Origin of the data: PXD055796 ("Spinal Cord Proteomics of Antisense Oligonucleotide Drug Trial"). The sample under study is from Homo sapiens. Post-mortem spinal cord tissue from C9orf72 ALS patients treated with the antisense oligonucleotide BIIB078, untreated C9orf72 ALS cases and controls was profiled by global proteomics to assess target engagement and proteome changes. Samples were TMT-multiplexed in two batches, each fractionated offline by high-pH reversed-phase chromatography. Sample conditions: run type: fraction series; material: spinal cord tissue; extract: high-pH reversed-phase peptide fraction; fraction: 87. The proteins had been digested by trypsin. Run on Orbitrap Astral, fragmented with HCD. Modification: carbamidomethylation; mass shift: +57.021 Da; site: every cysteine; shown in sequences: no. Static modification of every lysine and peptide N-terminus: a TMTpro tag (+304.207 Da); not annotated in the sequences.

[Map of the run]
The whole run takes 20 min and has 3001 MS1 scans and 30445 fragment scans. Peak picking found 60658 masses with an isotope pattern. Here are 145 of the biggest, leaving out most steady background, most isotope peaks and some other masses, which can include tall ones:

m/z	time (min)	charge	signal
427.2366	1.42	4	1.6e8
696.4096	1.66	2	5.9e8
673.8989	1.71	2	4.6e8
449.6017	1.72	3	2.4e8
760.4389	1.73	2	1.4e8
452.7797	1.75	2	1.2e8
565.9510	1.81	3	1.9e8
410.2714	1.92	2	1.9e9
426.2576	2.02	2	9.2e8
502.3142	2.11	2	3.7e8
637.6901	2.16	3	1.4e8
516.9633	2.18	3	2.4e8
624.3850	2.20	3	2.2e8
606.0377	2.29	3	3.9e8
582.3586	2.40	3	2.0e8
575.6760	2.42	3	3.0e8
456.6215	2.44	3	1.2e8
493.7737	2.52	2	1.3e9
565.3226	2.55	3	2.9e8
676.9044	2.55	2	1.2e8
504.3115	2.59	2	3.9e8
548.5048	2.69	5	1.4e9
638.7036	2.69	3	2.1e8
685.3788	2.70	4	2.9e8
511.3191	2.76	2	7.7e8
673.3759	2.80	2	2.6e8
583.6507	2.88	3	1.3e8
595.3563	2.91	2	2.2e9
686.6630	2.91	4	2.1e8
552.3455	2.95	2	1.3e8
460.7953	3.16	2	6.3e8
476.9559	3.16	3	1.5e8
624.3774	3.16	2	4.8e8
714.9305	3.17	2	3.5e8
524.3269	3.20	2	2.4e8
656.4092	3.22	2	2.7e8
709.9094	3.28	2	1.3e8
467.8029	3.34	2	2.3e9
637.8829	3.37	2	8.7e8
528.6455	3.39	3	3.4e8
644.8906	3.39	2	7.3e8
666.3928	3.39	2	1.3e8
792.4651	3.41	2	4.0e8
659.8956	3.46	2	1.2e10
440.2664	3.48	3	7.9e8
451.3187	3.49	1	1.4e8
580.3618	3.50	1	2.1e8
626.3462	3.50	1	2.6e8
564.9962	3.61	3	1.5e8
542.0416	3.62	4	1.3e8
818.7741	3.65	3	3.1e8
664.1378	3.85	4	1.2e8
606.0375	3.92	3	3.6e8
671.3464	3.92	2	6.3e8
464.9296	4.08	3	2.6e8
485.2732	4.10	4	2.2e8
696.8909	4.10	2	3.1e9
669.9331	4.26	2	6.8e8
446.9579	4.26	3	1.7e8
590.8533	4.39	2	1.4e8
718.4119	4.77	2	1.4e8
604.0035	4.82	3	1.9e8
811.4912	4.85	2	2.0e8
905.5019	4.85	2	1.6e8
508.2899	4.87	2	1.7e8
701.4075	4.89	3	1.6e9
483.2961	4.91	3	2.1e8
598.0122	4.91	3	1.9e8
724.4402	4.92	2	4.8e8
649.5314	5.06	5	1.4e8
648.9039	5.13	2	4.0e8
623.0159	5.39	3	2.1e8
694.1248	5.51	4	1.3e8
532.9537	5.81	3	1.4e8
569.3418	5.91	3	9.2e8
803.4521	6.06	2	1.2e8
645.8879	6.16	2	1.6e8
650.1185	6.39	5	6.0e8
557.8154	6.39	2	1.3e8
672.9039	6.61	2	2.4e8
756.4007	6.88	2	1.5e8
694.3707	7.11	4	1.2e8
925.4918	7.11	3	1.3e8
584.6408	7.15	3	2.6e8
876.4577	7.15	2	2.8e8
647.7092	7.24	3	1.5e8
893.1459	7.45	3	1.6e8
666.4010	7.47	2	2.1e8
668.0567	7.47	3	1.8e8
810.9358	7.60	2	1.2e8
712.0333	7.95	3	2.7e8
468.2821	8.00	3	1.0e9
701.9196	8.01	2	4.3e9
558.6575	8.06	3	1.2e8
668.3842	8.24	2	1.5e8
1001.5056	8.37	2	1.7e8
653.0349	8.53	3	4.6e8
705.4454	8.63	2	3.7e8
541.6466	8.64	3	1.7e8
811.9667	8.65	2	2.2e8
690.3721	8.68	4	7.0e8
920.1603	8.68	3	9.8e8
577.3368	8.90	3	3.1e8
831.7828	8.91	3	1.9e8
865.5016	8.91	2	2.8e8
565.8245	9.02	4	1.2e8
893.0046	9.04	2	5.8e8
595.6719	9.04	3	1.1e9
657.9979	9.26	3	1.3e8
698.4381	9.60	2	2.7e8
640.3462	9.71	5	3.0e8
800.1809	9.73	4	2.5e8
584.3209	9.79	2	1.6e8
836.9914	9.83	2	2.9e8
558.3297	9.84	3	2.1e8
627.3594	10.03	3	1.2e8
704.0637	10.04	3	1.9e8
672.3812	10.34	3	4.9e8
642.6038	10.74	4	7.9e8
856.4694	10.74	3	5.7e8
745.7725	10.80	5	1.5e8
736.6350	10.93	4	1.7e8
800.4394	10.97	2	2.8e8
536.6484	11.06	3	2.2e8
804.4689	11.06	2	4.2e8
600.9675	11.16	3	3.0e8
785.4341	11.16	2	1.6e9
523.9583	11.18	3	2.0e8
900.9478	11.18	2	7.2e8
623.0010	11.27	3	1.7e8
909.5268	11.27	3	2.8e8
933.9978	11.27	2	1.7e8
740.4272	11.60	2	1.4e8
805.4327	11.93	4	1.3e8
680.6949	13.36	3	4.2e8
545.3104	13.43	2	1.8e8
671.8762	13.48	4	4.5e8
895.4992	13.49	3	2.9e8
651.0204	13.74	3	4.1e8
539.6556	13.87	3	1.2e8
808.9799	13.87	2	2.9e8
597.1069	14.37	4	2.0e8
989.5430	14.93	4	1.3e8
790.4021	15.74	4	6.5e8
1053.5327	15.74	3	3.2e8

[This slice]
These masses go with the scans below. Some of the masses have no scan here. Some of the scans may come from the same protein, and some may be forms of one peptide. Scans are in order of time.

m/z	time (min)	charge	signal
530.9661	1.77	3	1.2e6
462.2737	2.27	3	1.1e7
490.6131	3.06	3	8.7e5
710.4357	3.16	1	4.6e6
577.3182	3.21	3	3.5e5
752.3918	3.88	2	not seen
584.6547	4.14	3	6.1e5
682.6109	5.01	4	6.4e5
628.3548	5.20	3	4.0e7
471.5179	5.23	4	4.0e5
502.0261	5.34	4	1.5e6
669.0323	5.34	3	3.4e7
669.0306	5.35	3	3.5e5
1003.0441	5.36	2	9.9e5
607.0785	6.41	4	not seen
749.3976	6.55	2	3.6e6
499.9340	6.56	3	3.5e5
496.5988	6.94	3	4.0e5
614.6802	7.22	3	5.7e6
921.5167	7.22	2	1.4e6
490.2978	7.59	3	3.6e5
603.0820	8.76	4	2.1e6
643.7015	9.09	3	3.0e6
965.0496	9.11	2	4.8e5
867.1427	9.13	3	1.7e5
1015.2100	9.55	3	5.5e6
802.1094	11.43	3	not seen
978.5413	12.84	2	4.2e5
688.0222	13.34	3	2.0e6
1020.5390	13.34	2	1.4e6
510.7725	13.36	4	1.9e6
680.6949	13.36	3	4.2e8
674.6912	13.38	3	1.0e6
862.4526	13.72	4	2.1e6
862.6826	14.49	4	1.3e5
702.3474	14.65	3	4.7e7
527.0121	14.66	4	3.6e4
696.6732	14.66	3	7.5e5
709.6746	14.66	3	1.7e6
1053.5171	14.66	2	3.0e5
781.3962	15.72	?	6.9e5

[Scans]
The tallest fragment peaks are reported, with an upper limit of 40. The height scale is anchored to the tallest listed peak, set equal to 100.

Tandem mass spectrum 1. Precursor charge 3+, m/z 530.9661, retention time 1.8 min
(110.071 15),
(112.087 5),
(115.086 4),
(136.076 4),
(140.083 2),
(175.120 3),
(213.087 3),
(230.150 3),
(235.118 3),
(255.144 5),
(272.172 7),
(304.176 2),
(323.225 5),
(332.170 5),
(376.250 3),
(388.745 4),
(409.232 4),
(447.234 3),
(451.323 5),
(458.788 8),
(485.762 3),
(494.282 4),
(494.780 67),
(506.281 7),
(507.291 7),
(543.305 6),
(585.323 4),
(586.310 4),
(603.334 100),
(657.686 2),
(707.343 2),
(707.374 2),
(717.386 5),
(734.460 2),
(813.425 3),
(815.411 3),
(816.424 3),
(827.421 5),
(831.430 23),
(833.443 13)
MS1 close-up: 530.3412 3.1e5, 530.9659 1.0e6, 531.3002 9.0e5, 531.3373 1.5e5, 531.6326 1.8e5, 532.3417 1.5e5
Sequence: AMIRPDPPHPR (near certain, 99%)
Protein: Cell adhesion molecule 3 (CADM3, Q8N126)
Peaks accounted for:
110.071: imm(H)
112.087: imm(R-NH3)
175.120: y1
213.087: int. PD
235.118: int. PH
255.144: y2-NH3
272.172: y2
332.170: int. PPH
376.250: b1
388.745: b4^2
409.232: y3
494.780: b6^2
506.281: y4
507.291: b2
543.305: b7^2
586.310: y5-NH3
603.334: y5
815.411: y7

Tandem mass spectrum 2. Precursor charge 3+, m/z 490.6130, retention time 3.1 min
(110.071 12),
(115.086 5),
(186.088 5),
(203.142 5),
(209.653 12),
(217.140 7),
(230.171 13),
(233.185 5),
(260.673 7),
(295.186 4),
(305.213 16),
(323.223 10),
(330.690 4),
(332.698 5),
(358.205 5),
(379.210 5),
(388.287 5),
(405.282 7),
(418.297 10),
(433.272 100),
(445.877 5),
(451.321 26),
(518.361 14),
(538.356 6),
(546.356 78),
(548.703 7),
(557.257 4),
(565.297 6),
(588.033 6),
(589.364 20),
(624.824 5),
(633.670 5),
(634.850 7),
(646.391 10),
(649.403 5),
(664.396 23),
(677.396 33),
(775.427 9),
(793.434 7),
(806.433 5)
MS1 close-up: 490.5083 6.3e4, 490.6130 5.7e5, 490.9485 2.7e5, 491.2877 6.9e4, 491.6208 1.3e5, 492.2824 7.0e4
Sequence: QLMEGS[Dehydrated]SK (likely, 75%); else QLMEGSS[Dehydrated]K (long shot, 15%)
Protein: 3-hydroxyisobutyryl-CoA hydrolase, mitochondrial (HIBCH, Q6NVY1)
Peaks accounted for (top candidate):
260.673: y2-H2O^2
295.186: y3-H2O^2
305.213: tag ion
332.698: y4^2
405.282: a1
433.272: b1
451.321: y1
518.361: a2
538.356: y2
546.356: b2
589.364: y3-H2O
646.391: y4-H2O
649.403: a3
664.396: y4
677.396: b3
775.427: y5-H2O
793.434: y5
806.433: b4

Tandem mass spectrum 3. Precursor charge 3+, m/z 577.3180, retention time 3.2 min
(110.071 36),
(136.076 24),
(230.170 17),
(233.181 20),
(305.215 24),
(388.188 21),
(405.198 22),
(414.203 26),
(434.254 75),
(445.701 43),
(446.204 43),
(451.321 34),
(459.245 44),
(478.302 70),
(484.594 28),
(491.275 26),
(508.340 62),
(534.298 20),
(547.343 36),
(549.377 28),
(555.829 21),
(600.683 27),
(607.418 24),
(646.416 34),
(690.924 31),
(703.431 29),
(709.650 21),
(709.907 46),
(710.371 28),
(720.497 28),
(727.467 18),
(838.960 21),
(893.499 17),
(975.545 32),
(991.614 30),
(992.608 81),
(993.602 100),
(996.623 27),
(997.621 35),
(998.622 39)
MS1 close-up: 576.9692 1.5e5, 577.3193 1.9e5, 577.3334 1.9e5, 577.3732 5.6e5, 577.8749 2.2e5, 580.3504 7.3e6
Sequence: EHM[Oxidation]GDILYK (near certain, 98%)
Protein: V-type proton ATPase catalytic subunit A (ATP6V1A, P38606)
Peaks accounted for:
110.071: imm(H)
136.076: imm(Y)
305.215: tag ion
388.188: b4^2
434.254: b1
445.701: b5^2
446.204: b5^2+i
451.321: y1
727.467: y3

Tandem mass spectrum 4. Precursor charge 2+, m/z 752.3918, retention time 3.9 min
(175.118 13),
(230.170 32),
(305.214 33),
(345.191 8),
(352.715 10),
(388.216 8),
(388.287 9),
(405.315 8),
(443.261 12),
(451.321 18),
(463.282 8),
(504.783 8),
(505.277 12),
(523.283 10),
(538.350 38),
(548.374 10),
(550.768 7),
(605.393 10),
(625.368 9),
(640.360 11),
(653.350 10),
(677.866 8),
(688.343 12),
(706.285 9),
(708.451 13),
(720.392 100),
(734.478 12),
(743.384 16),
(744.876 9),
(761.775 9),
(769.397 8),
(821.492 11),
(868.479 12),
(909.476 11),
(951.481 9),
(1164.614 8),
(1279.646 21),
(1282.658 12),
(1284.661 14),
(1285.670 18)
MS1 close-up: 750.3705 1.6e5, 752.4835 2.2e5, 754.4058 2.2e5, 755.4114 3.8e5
Sequence: SATQM[Oxidation]FELTR (toss-up, 60%)
Protein: Disheveled-associated activator of morphogenesis 1 (DAAM1, Q9Y4D1), if the peptide is right
Peaks accounted for:
175.118: y1
305.214: tag ion
463.282: b2
720.392: precursor-CH4SO^2
743.384: precursor-H2O^2

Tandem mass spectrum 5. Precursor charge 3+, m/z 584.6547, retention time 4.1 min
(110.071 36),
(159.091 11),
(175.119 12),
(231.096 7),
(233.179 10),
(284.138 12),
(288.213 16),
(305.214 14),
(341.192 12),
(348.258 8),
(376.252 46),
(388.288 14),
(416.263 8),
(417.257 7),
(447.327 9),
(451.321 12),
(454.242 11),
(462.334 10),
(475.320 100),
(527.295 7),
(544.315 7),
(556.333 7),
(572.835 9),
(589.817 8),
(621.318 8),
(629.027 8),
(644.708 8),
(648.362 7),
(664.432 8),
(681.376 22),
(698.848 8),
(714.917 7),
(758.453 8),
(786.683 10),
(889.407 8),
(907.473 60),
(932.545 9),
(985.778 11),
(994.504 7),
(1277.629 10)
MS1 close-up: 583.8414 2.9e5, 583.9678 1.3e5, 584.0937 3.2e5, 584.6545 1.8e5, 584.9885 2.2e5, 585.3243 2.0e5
Sequence: AVPWSPEHQLQR (near certain, 99%)
Protein: Amine oxidase [copper-containing] 3 (AOC3, Q16853)
Peaks accounted for:
110.071: imm(H)
159.091: imm(W)
175.119: y1
284.138: int. PW
305.214: tag ion
341.192: y5^2
348.258: a1
376.252: b1
416.263: y3
447.327: a2
454.242: y7^2
475.320: b2
527.295: y4-NH3
544.315: y4
681.376: y5
758.453: b4
907.473: y7
994.504: y8
1277.629: y10

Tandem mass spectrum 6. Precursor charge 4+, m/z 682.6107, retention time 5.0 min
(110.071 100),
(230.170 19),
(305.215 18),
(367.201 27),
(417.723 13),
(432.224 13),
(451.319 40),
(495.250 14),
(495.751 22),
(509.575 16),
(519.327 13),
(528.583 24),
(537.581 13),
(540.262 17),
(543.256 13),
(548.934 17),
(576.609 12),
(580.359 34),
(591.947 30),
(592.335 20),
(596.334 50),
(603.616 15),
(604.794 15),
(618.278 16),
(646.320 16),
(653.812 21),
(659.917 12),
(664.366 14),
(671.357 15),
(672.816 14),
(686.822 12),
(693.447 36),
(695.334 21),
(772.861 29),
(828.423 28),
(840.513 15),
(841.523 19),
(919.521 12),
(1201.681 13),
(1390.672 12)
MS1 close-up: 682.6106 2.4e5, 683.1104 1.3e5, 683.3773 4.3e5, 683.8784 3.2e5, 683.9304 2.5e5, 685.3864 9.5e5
Sequence: YQHEQMNATHTQLFLEK at M+1 (near certain, 99%)
Protein: Thyroid receptor-interacting protein 11 (TRIP11, Q15643)
Peaks accounted for:
110.071: imm(H)
305.215: tag ion
367.201: b3^2
451.319: y1
495.751: b5^2
580.359: y2
591.947: b12^3
596.334: b2
653.812: b8^2
693.447: y3
695.334: b9-H2O^2
772.861: b10^2
840.513: y4
841.523: y4+i

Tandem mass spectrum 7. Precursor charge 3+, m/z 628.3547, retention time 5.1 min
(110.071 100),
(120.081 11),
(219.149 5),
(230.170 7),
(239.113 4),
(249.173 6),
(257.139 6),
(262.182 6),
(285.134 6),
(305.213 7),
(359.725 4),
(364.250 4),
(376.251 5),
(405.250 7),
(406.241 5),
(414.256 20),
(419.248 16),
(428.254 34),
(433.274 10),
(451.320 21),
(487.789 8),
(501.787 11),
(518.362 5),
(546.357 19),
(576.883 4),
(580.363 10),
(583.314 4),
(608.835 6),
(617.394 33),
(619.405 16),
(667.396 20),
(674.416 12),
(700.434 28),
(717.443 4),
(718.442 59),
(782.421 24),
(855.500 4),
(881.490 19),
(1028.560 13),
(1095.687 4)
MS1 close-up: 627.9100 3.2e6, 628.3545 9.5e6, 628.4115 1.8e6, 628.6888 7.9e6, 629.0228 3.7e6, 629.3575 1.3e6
Sequence: AGIATHFVDSEK (near certain, 99%)
Protein: 3-hydroxyisobutyryl-CoA hydrolase, mitochondrial (HIBCH, Q6NVY1)
Peaks accounted for:
110.071: imm(H)
120.081: imm(F)
239.113: int. TH
257.139: int. HF-CO
285.134: int. HF
305.213: tag ion
376.251: b1
419.248: b6-H2O^2
428.254: b6^2
433.274: b2
451.320: y1
501.787: b7^2
518.362: a3
546.357: b3
580.363: y2
583.314: y7^2
608.835: b9^2
617.394: b4
667.396: y3
700.434: b5-H2O
718.442: b5
782.421: y4
855.500: b6
881.490: y5
1028.560: y6

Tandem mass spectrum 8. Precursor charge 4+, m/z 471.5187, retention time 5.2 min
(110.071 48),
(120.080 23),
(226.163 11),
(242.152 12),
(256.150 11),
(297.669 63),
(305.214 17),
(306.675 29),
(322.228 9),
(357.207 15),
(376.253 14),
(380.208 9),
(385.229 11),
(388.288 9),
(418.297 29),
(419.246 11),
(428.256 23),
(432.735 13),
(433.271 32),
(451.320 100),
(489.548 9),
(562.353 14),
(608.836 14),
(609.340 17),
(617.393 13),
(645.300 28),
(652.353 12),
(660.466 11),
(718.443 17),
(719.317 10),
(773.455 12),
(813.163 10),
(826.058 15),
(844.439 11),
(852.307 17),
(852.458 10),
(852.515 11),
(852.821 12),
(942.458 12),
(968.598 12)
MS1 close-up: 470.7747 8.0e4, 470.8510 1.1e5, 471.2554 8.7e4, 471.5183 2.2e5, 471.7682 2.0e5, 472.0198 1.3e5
Same neutral mass as scan 7, at another charge and at about the same time. Shared peaks include scan 7's b1, b2, b4, b5, b6^2, b9^2 and y1.
Sequence: AGIATHFVDSEK (near certain, 99%)
Protein: 3-hydroxyisobutyryl-CoA hydrolase, mitochondrial (HIBCH, Q6NVY1)
Peaks accounted for:
110.071: imm(H)
120.080: imm(F)
226.163: y1^2
242.152: int. GIA
305.214: tag ion
376.253: b1
419.246: b6-H2O^2
428.256: b6^2
432.735: y5-NH3^2
433.271: b2
451.320: y1
562.353: y2-H2O
608.836: b9^2
609.340: b9^2+i
617.393: b4
652.353: b10^2
718.443: b5

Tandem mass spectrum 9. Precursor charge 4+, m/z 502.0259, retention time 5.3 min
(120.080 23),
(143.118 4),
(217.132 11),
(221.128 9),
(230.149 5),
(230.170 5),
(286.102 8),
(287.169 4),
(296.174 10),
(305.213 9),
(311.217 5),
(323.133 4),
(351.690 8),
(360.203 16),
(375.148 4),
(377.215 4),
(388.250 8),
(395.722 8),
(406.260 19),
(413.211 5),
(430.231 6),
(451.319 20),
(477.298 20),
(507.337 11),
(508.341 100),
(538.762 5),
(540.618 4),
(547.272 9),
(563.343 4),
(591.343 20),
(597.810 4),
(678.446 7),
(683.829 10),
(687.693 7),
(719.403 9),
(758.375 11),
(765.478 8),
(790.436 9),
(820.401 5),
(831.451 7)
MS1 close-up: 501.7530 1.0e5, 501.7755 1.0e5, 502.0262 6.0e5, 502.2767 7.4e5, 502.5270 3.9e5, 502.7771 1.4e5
Sequence: TANQASDTFSGIGK (near certain, 99%)
Protein: Adipogenesis regulatory factor (ADIRF, Q15847)
Peaks accounted for:
120.080: imm(F)
305.213: tag ion
311.217: y3^2
375.148: int. ASDT
406.260: b1
451.319: y1
477.298: b2
508.341: y2
563.343: a3
591.343: b3
678.446: y4
719.403: b4
765.478: y5
790.436: b5

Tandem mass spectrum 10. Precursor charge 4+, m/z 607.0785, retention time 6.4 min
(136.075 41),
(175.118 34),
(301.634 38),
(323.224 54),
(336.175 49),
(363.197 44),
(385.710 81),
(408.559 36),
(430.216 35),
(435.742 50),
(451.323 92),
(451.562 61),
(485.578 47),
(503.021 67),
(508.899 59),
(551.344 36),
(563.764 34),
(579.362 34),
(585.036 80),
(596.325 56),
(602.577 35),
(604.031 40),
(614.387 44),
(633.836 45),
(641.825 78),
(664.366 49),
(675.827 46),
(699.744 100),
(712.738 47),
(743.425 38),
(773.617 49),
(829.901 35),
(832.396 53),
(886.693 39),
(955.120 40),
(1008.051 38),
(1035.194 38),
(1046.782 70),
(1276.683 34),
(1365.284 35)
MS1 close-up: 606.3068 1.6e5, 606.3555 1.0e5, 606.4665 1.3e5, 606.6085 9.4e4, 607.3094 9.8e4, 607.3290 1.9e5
Sequence: HNDVVPTM[Oxidation]AQGVLEYK (toss-up, 45%); else HNDVVPTM[Oxidation]AQGVIEYK (toss-up, 45%)
Protein: [Pyruvate dehydrogenase (acetyl-transferring)] kinase isozyme 2, mitochondrial (PDK2, Q15119) (or a close relative)
Peaks accounted for (top candidate):
136.075: imm(Y)
336.175: b3^2
385.710: b4^2
451.323: y1
602.577: precursor-H2O^4
614.387: y2
743.425: y3

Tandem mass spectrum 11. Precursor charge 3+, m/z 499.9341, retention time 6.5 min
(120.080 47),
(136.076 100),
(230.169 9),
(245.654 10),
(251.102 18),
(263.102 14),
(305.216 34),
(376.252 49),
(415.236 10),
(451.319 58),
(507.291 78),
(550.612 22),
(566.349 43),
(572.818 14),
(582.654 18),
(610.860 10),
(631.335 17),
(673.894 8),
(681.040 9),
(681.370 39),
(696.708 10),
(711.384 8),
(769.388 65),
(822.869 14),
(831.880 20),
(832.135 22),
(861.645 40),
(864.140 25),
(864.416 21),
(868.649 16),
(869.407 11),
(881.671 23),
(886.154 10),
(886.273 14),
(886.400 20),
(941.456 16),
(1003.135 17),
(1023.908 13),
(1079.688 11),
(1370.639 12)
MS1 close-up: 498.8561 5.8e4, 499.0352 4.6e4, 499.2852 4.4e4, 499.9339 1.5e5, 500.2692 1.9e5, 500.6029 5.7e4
Sequence: AMFDYDK (near certain, 99%)
Protein: Disks large homolog 2 (DLG2, Q15700)
Peaks accounted for:
120.080: imm(F)
136.076: imm(Y)
263.102: int. FD
305.216: tag ion
376.252: b1
451.319: y1
507.291: b2
566.349: y2
769.388: b4

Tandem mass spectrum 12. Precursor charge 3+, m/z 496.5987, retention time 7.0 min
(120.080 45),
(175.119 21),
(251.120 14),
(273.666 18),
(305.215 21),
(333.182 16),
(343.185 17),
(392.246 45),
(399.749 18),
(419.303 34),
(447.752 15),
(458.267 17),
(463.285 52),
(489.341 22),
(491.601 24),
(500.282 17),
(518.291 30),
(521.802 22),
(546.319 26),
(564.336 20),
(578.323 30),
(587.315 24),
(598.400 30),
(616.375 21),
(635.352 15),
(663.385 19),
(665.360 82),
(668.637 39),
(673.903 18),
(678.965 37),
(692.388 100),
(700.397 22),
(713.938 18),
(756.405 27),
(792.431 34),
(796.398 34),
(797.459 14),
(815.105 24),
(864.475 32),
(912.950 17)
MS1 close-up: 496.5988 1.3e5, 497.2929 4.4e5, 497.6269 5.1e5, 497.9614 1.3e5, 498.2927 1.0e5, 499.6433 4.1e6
Sequence: SATQMFELTR (near certain, 99%)
Protein: Disheveled-associated activator of morphogenesis 1 (DAAM1, Q9Y4D1)
Peaks accounted for:
120.080: imm(F)
175.119: y1
305.215: tag ion
333.182: y5^2
392.246: b1
463.285: b2
500.282: y4-H2O
518.291: y4
546.319: b3-H2O
564.336: b3
665.360: y5
692.388: b4
796.398: y6

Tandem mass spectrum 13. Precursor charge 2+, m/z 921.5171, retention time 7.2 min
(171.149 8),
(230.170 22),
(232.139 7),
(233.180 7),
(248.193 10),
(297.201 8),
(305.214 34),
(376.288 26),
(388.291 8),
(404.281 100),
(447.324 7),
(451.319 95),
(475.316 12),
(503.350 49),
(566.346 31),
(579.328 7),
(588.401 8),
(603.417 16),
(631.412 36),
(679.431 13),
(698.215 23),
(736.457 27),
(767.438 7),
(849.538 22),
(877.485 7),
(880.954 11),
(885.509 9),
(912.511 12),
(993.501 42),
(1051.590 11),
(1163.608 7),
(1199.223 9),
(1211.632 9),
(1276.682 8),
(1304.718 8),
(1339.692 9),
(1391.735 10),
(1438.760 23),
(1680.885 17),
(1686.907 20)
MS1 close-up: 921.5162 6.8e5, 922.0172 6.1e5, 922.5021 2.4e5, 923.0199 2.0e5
Sequence: VVQCSDLGLDK (near certain, 99%)
Protein: Decorin (DCN, P07585)
Peaks accounted for:
305.214: tag ion
376.288: a1
404.281: b1
451.319: y1
503.350: b2
566.346: y2
603.417: a3
631.412: b3
679.431: y3
736.457: y4
849.538: y5
912.511: precursor-H2O^2
993.501: b6
1051.590: y7
1163.608: b8
1211.632: y8
1276.682: b9
1339.692: y9
1391.735: b10
1438.760: y10

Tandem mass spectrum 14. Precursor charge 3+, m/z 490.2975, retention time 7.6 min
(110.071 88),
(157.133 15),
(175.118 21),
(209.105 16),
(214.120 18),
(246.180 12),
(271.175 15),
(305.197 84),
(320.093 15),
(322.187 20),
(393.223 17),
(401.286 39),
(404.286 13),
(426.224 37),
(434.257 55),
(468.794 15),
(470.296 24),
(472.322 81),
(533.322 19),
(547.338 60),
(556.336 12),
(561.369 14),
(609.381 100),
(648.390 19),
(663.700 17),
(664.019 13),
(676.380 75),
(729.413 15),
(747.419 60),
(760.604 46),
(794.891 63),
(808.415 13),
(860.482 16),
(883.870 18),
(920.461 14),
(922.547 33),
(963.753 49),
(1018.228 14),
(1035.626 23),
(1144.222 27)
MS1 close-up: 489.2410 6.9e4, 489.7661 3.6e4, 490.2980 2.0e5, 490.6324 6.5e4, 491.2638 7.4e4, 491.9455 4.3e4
Sequence: EIEAIHAILR (near certain, 99%)
Protein: Thyroid receptor-interacting protein 11 (TRIP11, Q15643)
Peaks accounted for:
110.071: imm(H)
175.118: y1
209.105: int. HA
271.175: y2-NH3
305.197: y5^2
322.187: int. AIH
393.223: int. AIHA
401.286: y3
434.257: b1
472.322: y4
547.338: b2
609.381: y5
648.390: a3
676.380: b3
729.413: b4-H2O
747.419: b4
922.547: y8
1035.626: y9

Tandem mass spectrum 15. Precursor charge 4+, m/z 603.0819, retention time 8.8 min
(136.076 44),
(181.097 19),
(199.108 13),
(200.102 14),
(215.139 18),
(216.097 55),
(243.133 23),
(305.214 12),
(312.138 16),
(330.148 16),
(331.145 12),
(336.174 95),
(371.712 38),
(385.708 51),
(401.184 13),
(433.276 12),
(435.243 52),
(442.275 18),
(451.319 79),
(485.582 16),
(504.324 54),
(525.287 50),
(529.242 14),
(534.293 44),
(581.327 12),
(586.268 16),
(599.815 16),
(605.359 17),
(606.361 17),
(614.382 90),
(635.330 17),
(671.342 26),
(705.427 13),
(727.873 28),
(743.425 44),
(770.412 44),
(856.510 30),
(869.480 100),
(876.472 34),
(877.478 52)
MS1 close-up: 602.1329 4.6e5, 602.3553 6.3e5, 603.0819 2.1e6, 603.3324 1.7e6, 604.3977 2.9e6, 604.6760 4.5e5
Sequence: HNDVVPTMAQGVLEYK (toss-up, 50%); else HNDVVPTMAQGVIEYK (toss-up, 50%)
Protein: [Pyruvate dehydrogenase (acetyl-transferring)] kinase isozyme 2, mitochondrial (PDK2, Q15119) (or a close relative)
Peaks accounted for (top candidate):
136.076: imm(Y)
181.097: int. PT-H2O
199.108: int. PT
200.102: int. AQ
215.139: int. LE-CO
243.133: int. LE
305.214: tag ion
312.138: int. PTM-H2O
330.148: int. PTM
331.145: int. MAQ
336.174: b3^2
385.708: b4^2
401.184: int. PTMA
435.243: b5^2
442.275: b1
451.319: y1
525.287: b7-H2O^2
529.242: int. PTMAQ
534.293: b7^2
586.268: int. PTMAQG
599.815: b8^2
614.382: y2
635.330: b9^2
671.342: b3
727.873: b11^2
743.425: y3
770.412: b4
856.510: y4
869.480: b5

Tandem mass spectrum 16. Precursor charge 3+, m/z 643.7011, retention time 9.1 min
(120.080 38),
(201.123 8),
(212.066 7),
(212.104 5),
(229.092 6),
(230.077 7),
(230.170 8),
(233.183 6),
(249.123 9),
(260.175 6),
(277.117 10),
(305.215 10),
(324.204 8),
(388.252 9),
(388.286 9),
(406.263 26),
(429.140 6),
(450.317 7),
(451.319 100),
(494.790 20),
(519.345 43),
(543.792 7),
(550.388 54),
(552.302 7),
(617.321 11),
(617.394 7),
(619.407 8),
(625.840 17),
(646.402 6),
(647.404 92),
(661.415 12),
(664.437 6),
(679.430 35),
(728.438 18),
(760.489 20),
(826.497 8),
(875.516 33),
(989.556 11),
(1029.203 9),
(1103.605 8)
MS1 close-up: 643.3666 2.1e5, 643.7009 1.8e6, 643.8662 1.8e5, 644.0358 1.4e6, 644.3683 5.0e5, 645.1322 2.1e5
Sequence: TLQLDNNFEVK (near certain, 99%)
Protein: Pre-mRNA-processing factor 19 (PRPF19, Q9UMS4)
Peaks accounted for:
120.080: imm(F)
229.092: int. NN
230.077: int. DN
249.123: int. FE-CO
277.117: int. FE
305.215: tag ion
406.263: b1
451.319: y1
519.345: b2
550.388: y2
619.407: a3
647.404: b3
661.415: y3-H2O
679.430: y3
760.489: b4
826.497: y4
875.516: b5
989.556: b6
1103.605: b7

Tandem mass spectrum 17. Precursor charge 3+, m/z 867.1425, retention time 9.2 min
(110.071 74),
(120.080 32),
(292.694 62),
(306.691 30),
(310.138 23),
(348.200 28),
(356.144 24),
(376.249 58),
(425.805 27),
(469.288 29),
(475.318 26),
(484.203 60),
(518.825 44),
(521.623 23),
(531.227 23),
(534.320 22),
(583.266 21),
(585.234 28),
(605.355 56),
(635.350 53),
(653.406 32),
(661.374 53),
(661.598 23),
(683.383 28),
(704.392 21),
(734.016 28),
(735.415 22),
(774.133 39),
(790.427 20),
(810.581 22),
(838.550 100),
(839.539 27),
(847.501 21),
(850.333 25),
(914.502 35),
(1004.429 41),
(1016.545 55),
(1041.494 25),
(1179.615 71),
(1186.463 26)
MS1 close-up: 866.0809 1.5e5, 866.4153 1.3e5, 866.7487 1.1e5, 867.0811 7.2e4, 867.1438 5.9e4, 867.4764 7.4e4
Sequence: IGHLLPEEQVYLNQQSGTIR (very likely, 90%)
Protein: E3 ubiquitin-protein ligase UBR5 (UBR5, O95071)
Peaks accounted for:
110.071: imm(H)
306.691: b3^2
356.144: int. PEE
475.318: b2
484.203: int. PEEQ
661.374: y6
838.550: b5
1016.545: y9
1179.615: y10

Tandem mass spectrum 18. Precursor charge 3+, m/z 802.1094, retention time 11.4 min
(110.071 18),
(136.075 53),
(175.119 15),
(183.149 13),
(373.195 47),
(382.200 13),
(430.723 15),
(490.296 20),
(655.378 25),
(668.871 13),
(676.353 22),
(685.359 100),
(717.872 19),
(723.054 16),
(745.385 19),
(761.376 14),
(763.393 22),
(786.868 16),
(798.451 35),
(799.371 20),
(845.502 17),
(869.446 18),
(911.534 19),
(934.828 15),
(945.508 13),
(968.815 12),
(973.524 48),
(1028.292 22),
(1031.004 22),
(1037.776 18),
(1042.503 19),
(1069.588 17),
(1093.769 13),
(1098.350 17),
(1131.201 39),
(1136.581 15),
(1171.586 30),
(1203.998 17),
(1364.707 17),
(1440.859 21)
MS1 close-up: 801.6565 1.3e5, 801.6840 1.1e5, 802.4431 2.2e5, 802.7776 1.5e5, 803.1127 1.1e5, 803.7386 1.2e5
Sequence: EQNSPIYISRIIPGGVAER at M+1 (toss-up, 60%); else EQNSPIYISRIIPGGIADR at M+1 (long shot, 30%)
Peaks accounted for (top candidate):
136.075: imm(Y)
175.119: y1
676.353: b3
685.359: y7
745.385: b4-H2O
763.393: b4
798.451: y8
911.534: y9
973.524: b6
1136.581: b7

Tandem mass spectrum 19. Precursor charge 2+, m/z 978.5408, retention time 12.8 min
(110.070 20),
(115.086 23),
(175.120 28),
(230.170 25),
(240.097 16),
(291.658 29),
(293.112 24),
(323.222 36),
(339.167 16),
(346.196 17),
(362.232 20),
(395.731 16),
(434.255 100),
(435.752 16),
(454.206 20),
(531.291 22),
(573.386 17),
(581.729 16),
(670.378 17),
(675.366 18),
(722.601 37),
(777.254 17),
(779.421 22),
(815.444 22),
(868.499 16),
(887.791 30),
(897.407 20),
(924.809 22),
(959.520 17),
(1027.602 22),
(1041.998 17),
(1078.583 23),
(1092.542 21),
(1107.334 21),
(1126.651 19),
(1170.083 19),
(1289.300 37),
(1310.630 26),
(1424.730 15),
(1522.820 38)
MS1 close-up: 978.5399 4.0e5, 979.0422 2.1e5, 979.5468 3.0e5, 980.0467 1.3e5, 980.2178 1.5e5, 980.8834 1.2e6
Sequence: EPNGLIVLYEVSYR (very likely, 90%)
Protein: Insulin receptor (INSR, P06213)
Peaks accounted for:
175.120: y1
434.255: b1
815.444: b5
1027.602: b7
1522.820: y13

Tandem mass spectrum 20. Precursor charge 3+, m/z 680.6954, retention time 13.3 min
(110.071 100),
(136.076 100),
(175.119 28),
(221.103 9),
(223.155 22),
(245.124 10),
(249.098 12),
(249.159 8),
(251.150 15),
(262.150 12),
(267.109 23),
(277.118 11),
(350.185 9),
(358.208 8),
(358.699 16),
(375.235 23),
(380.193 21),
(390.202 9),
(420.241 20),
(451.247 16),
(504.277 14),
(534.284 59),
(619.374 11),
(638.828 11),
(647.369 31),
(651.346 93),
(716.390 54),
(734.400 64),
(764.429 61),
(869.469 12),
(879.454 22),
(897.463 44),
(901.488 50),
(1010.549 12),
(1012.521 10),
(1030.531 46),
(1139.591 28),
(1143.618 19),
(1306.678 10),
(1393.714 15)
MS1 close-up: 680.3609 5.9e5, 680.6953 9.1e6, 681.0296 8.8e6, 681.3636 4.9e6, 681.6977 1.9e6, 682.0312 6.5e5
Sequence: DNLSYIEHIFEISR (near certain, 99%)
Protein: Astrocytic phosphoprotein PEA-15 (PEA15, Q15121)
Peaks accounted for:
110.071: imm(H)
136.076: imm(Y)
175.119: y1
223.155: int. HI-CO
245.124: y2-NH3
249.098: int. EH-H2O
251.150: int. HI
262.150: y2
267.109: int. EH
277.118: int. FE
358.208: y3-NH3
375.235: y3
380.193: int. IEH
390.202: int. IFE
420.241: b1
451.247: y7^2
504.277: y4
534.284: b2
619.374: a3
638.828: b8^2
647.369: b3
651.346: y5
716.390: b4-H2O
734.400: b4
764.429: y6
869.469: a5
879.454: b5-H2O
897.463: b5
901.488: y7
1010.549: b6
1012.521: y8-H2O
1030.531: y8
1139.591: b7
1143.618: y9
1306.678: y10
1393.714: y11

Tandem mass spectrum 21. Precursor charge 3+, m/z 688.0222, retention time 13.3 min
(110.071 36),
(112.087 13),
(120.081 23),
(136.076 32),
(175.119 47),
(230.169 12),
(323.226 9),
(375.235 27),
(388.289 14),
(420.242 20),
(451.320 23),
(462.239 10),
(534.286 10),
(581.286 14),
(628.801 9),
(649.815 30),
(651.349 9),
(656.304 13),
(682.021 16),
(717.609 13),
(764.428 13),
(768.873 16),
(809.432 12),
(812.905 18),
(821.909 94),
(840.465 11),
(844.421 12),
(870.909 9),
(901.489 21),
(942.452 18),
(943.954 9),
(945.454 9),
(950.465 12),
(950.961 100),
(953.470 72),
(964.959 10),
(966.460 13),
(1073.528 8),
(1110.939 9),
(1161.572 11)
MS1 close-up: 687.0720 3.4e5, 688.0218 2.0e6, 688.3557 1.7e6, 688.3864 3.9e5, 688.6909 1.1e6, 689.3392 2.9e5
Relative to scan 20, this peptide measures about 21.98 Da heavier. Shared peaks include scan 20's b1, b2, y1, y3, y5, y6 and y7. Shifted by that mass, divided by the ion's charge: that scan's b7 to 1161.572, b8^2 to 649.815.
Sequence: DNLSYIEHIFEISR with a sodium ion in place of a proton (+21.982 Da); the site is not settled (very likely, 90%)
Protein: Astrocytic phosphoprotein PEA-15 (PEA15, Q15121)
Peaks accounted for:
110.071: imm(H)
112.087: imm(R-NH3)
120.081: imm(F)
136.076: imm(Y)
175.119: y1
375.235: y3
420.242: b1
534.286: b2
649.815: b8^2
651.349: y5
682.021: precursor-H2O^3
764.428: y6
812.905: y13-H2O^2
821.909: y13^2
844.421: b11^2
901.489: y7
1161.572: b7

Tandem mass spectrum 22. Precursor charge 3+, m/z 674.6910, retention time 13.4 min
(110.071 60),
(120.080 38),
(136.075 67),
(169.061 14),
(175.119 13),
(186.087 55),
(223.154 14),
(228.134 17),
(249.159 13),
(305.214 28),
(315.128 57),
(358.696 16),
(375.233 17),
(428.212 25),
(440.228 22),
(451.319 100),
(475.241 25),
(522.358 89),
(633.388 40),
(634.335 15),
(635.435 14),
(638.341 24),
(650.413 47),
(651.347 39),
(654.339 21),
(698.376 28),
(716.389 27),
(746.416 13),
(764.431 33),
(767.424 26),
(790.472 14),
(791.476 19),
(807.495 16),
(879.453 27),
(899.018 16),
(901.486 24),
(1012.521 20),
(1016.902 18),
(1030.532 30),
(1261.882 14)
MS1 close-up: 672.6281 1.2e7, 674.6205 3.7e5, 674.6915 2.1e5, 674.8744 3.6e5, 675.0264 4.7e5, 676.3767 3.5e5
Sequence: D[Dehydrated]NLSYIEHIFEISR (toss-up, 45%); else DNLS[Dehydrated]YIEHIFEISR (toss-up, 40%)
Protein: Astrocytic phosphoprotein PEA-15 (PEA15, Q15121)
Peaks accounted for (top candidate):
110.071: imm(H)
120.080: imm(F)
136.075: imm(Y)
175.119: y1
305.214: tag ion
375.233: y3
651.347: y5
698.376: b4-H2O
716.389: b4
746.416: y6-H2O
764.431: y6
879.453: b5
901.486: y7
1012.521: y8-H2O
1030.532: y8

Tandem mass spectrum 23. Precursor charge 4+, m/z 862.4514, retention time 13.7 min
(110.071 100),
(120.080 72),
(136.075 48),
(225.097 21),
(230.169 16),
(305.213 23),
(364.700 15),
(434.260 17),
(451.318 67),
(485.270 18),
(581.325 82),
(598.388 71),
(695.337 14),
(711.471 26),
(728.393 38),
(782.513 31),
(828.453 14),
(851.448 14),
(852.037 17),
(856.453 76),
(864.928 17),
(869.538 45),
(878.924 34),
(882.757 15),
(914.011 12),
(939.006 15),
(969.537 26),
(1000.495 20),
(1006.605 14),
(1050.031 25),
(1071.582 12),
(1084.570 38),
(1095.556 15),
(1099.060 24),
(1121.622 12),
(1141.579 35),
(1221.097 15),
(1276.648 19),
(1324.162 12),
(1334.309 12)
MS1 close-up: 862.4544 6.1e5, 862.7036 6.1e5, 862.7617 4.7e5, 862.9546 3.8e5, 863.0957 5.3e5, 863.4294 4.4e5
Sequence: EFFQIDGYVTDHIEVVQDHSALFK at M+1 (near certain, 98%)
Protein: KIF-binding protein (KIFBP, Q96EK5)
Peaks accounted for:
110.071: imm(H)
120.080: imm(F)
136.075: imm(Y)
225.097: int. HS
305.213: tag ion
434.260: b1
451.318: y1
581.325: b2
598.388: y2
711.471: y3
728.393: b3
782.513: y4
828.453: a4
856.453: b4
869.538: y5
878.924: b12^2
914.011: y13^2
969.537: b5
1006.605: y6
1071.582: y16^2
1084.570: b6
1099.060: b16^2
1121.622: y7
1141.579: b7

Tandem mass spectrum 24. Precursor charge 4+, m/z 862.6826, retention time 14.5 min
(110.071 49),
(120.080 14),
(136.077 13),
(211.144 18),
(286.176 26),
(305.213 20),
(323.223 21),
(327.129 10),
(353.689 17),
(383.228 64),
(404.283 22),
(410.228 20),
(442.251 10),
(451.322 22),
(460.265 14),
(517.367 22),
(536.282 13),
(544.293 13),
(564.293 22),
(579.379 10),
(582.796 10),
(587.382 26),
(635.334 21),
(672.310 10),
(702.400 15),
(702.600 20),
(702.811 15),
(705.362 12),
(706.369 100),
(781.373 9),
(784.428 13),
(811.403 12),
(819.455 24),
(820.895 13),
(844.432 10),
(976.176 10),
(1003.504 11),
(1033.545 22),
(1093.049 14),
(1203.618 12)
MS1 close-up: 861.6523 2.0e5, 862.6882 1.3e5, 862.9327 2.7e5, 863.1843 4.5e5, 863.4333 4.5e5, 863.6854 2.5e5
Sequence: SGDAAIVDMVPGKPMCVESFSDYPPLG (very likely, 90%)
Protein: Elongation factor 1-alpha 1 (EEF1A1, P68104) (or a close relative)
Peaks accounted for:
120.080: imm(F)
136.077: imm(Y)
286.176: y3
305.213: tag ion
383.228: y4
564.293: b3
587.382: int. PGK
635.334: b4
706.369: b5
819.455: b6
1033.545: b8
1093.049: y17^2

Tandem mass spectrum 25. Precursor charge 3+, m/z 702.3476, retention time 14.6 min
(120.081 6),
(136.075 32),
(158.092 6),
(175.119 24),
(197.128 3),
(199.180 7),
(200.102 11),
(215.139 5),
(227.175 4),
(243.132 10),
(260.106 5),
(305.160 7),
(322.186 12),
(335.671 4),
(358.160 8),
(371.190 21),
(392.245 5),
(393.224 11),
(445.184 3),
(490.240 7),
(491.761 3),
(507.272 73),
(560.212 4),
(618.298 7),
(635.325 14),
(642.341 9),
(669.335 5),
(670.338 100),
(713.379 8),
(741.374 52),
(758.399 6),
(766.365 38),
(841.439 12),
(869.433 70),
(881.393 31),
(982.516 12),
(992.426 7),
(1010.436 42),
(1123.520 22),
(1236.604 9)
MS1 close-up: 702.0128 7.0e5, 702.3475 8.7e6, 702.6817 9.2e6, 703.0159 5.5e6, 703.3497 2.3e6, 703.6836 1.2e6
Sequence: SDYAQLLEDMQNAFR (near certain, 99%)
Protein: V-type proton ATPase catalytic subunit A (ATP6V1A, P38606)
Peaks accounted for:
120.081: imm(F)
136.075: imm(Y)
158.092: y1-NH3
175.119: y1
199.180: int. LL-CO
200.102: int. AQ
215.139: int. LE-CO
227.175: int. LL
243.132: int. LE
260.106: int. MQ
305.160: y2-NH3
322.186: y2
358.160: int. LED
392.245: b1
393.224: y3
445.184: int. MQNA
490.240: y4-NH3
507.272: b2
618.298: y5-NH3
635.325: y5
642.341: a3
670.338: b3
713.379: a4
741.374: b4
766.365: y6
841.439: a5
869.433: b5
881.393: y7
982.516: b6
992.426: y8-H2O
1010.436: y8
1123.520: y9
1236.604: y10

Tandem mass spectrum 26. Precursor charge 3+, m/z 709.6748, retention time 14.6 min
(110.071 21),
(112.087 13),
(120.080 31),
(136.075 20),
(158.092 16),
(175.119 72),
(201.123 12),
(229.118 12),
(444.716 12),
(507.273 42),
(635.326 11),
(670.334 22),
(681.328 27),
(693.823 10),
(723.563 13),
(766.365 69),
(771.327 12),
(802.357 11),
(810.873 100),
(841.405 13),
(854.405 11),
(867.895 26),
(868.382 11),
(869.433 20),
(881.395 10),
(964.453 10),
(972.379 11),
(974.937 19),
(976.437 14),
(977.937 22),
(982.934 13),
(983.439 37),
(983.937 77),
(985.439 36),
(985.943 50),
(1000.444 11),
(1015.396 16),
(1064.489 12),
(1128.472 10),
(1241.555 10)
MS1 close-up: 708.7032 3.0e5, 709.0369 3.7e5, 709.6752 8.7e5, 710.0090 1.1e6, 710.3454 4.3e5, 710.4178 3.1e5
Relative to scan 25, the neutral mass is about 21.98 Da heavier. The peaks in common include scan 25's b2, b3, b5, y1, y5, y6 and y7.
Sequence: SDYAQLLEDMQNAFR, carrying a sodium ion in place of a proton (+21.982 Da) at an undetermined site (very likely, 90%)
Protein: V-type proton ATPase catalytic subunit A (ATP6V1A, P38606)
Peaks accounted for:
112.087: imm(R-NH3)
120.080: imm(F)
136.075: imm(Y)
158.092: y1-NH3
175.119: y1
507.273: b2
635.326: y5
670.334: b3
693.823: y11^2
766.365: y6
802.357: y13-NH3^2
810.873: y13^2
868.382: y14^2
869.433: b5
881.395: y7
1015.396: y8-NH3
1128.472: y9-NH3
1241.555: y10-NH3

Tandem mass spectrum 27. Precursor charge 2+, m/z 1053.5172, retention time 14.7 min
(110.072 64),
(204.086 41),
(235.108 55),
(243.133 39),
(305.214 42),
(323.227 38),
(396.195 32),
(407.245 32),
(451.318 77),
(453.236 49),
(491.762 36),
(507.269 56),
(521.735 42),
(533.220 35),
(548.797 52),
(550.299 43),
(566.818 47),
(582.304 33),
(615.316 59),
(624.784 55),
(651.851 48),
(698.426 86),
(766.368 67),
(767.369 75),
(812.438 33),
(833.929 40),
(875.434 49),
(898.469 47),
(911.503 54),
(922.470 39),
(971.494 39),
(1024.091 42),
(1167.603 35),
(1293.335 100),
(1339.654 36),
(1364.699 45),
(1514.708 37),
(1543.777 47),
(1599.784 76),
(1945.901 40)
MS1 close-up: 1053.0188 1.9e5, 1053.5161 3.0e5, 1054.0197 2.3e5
Sequence: SDYAQLLEDMQNAFR at M+1 (toss-up, 40%)
Protein: V-type proton ATPase catalytic subunit A (ATP6V1A, P38606), if the peptide is right
Peaks accounted for:
305.214: tag ion
507.269: b2
766.368: y6
767.369: y6+i
1339.654: b9

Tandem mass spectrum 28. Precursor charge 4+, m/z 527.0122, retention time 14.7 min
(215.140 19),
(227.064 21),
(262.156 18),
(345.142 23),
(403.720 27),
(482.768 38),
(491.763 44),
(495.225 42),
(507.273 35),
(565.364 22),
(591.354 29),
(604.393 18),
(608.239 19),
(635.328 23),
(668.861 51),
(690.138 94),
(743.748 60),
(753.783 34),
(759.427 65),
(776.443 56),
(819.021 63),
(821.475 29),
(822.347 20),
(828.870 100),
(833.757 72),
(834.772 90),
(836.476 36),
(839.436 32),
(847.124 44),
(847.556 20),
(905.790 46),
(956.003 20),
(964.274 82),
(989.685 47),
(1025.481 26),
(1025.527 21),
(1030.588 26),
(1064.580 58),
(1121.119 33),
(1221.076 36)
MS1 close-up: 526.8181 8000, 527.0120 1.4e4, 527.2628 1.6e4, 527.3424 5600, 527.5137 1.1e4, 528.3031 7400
Sequence: SDYAQLLEDMQNAFR (toss-up, 60%)
Protein: V-type proton ATPase catalytic subunit A (ATP6V1A, P38606), if the peptide is right
Peaks accounted for:
507.273: b2
635.328: y5

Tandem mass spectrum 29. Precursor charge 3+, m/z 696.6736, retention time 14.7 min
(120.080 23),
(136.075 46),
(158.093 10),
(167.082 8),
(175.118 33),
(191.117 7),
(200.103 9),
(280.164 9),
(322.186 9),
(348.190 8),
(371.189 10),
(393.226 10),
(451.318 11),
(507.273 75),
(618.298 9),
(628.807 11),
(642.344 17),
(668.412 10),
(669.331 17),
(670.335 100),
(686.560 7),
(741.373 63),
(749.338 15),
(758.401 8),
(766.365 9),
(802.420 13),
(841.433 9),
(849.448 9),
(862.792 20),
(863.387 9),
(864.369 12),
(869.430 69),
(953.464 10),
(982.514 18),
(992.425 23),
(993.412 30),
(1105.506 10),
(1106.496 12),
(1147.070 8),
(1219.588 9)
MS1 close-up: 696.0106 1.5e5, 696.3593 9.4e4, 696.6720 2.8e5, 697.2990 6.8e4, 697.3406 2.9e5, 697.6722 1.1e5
Relative to scan 25, this peptide measures about 17.02 Da lighter. The peaks in common include scan 25's b2, b3, b4, b5, b6, y1, y2 and y3. Shifted by that mass: scan 25's y5 to 618.298, y6 to 749.338, y7 to 864.369, y8 to 993.412, y9 to 1106.496.
Sequence: SDYAQLLEDMQN[Ammonia-loss]AFR (likely, 70%)
Protein: V-type proton ATPase catalytic subunit A (ATP6V1A, P38606), if the peptide is right
Peaks accounted for:
120.080: imm(F)
136.075: imm(Y)
158.093: y1-NH3
175.118: y1
200.103: int. AQ
322.186: y2
393.226: y3
507.273: b2
618.298: y5
642.344: a3
670.335: b3
741.373: b4
749.338: y6
841.433: a5
864.369: y7
869.430: b5
982.514: b6
993.412: y8
1106.496: y9

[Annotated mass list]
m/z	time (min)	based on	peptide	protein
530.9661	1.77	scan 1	AMIRPDPPHPR	CADM3
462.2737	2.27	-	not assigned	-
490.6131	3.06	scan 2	QLMEGS[Dehydrated]SK (site uncertain)	HIBCH
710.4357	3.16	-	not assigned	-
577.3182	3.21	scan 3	EHM[Oxidation]GDILYK	ATP6V1A
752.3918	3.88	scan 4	SATQM[Oxidation]FELTR (uncertain)	DAAM1, if the peptide is right
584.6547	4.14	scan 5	AVPWSPEHQLQR	AOC3
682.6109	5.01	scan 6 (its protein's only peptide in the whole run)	YQHEQMNATHTQLFLEK at M+1	TRIP11 (rests on one peptide)
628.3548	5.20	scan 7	AGIATHFVDSEK	HIBCH
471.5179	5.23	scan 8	AGIATHFVDSEK	HIBCH
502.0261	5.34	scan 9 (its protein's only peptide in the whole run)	TANQASDTFSGIGK	ADIRF (rests on one peptide)
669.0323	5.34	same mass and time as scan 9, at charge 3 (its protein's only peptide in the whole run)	TANQASDTFSGIGK	ADIRF (rests on one peptide)
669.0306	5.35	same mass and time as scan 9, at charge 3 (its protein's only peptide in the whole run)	TANQASDTFSGIGK	ADIRF (rests on one peptide)
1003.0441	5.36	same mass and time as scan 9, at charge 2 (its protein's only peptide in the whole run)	TANQASDTFSGIGK	ADIRF (rests on one peptide)
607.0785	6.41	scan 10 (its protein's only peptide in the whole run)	HNDVVPTM[Oxidation]AQGVLEYK (I or L uncertain)	PDK2 (or a close relative) (rests on one peptide)
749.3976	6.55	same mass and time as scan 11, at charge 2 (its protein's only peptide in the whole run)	AMFDYDK	DLG2 (rests on one peptide)
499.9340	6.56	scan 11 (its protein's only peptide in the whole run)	AMFDYDK	DLG2 (rests on one peptide)
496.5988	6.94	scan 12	SATQMFELTR	DAAM1
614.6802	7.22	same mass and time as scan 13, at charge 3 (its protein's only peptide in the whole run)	VVQCSDLGLDK	DCN (rests on one peptide)
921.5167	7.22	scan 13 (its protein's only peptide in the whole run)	VVQCSDLGLDK	DCN (rests on one peptide)
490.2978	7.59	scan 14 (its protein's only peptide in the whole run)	EIEAIHAILR	TRIP11 (rests on one peptide)
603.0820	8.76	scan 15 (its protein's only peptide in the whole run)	HNDVVPTMAQGVLEYK (I or L uncertain)	PDK2 (or a close relative) (rests on one peptide)
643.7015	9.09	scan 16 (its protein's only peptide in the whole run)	TLQLDNNFEVK	PRPF19 (rests on one peptide)
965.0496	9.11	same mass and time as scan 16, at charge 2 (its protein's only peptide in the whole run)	TLQLDNNFEVK	PRPF19 (rests on one peptide)
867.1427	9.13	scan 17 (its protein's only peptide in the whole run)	IGHLLPEEQVYLNQQSGTIR	UBR5 (rests on one peptide)
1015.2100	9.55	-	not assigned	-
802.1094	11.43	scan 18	EQNSPIYISRIIPGGVAER at M+1 (uncertain)	-
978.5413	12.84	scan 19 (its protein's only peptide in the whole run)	EPNGLIVLYEVSYR	INSR (rests on one peptide)
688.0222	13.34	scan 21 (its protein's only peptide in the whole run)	DNLSYIEHIFEISR + a sodium ion in place of a proton (+21.982 Da) (site open)	PEA15 (rests on one peptide)
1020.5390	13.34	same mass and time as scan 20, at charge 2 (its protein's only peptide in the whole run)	DNLSYIEHIFEISR	PEA15 (rests on one peptide)
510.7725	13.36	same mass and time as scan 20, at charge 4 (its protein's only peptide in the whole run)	DNLSYIEHIFEISR	PEA15 (rests on one peptide)
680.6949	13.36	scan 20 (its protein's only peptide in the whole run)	DNLSYIEHIFEISR	PEA15 (rests on one peptide)
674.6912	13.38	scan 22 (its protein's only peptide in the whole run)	D[Dehydrated]NLSYIEHIFEISR (site uncertain)	PEA15 (rests on one peptide)
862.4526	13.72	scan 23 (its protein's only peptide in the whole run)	EFFQIDGYVTDHIEVVQDHSALFK at M+1	KIFBP (rests on one peptide)
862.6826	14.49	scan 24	SGDAAIVDMVPGKPMCVESFSDYPPLG	EEF1A1 (or a close relative)
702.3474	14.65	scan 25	SDYAQLLEDMQNAFR	ATP6V1A
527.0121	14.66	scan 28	SDYAQLLEDMQNAFR (uncertain)	ATP6V1A, if the peptide is right
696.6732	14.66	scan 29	SDYAQLLEDMQN[Ammonia-loss]AFR (uncertain)	ATP6V1A, if the peptide is right
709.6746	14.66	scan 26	SDYAQLLEDMQNAFR plus a sodium ion in place of a proton (+21.982 Da), site not determined	ATP6V1A
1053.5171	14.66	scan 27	SDYAQLLEDMQNAFR at M+1 (only a guess)	ATP6V1A, if the peptide is right
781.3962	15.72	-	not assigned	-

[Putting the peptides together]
- Scans 2, 7 and 8: 2 peptides of 3-hydroxyisobutyryl-CoA hydrolase, mitochondrial (HIBCH, Q6NVY1). These scans cover residues 210-221 and 313-320 of its 386 residues.
- Scans 3, 25 and 26: 2 peptides of V-type proton ATPase catalytic subunit A (ATP6V1A, P38606). These scans cover residues 572-580 and 599-613 of its 617 residues. Scans 27, 28 and 29 may belong here too.
- Scans 6 and 14: 2 peptides of Thyroid receptor-interacting protein 11 (TRIP11, Q15643). These scans cover residues 56-65 and 945-961 of its 1979 residues.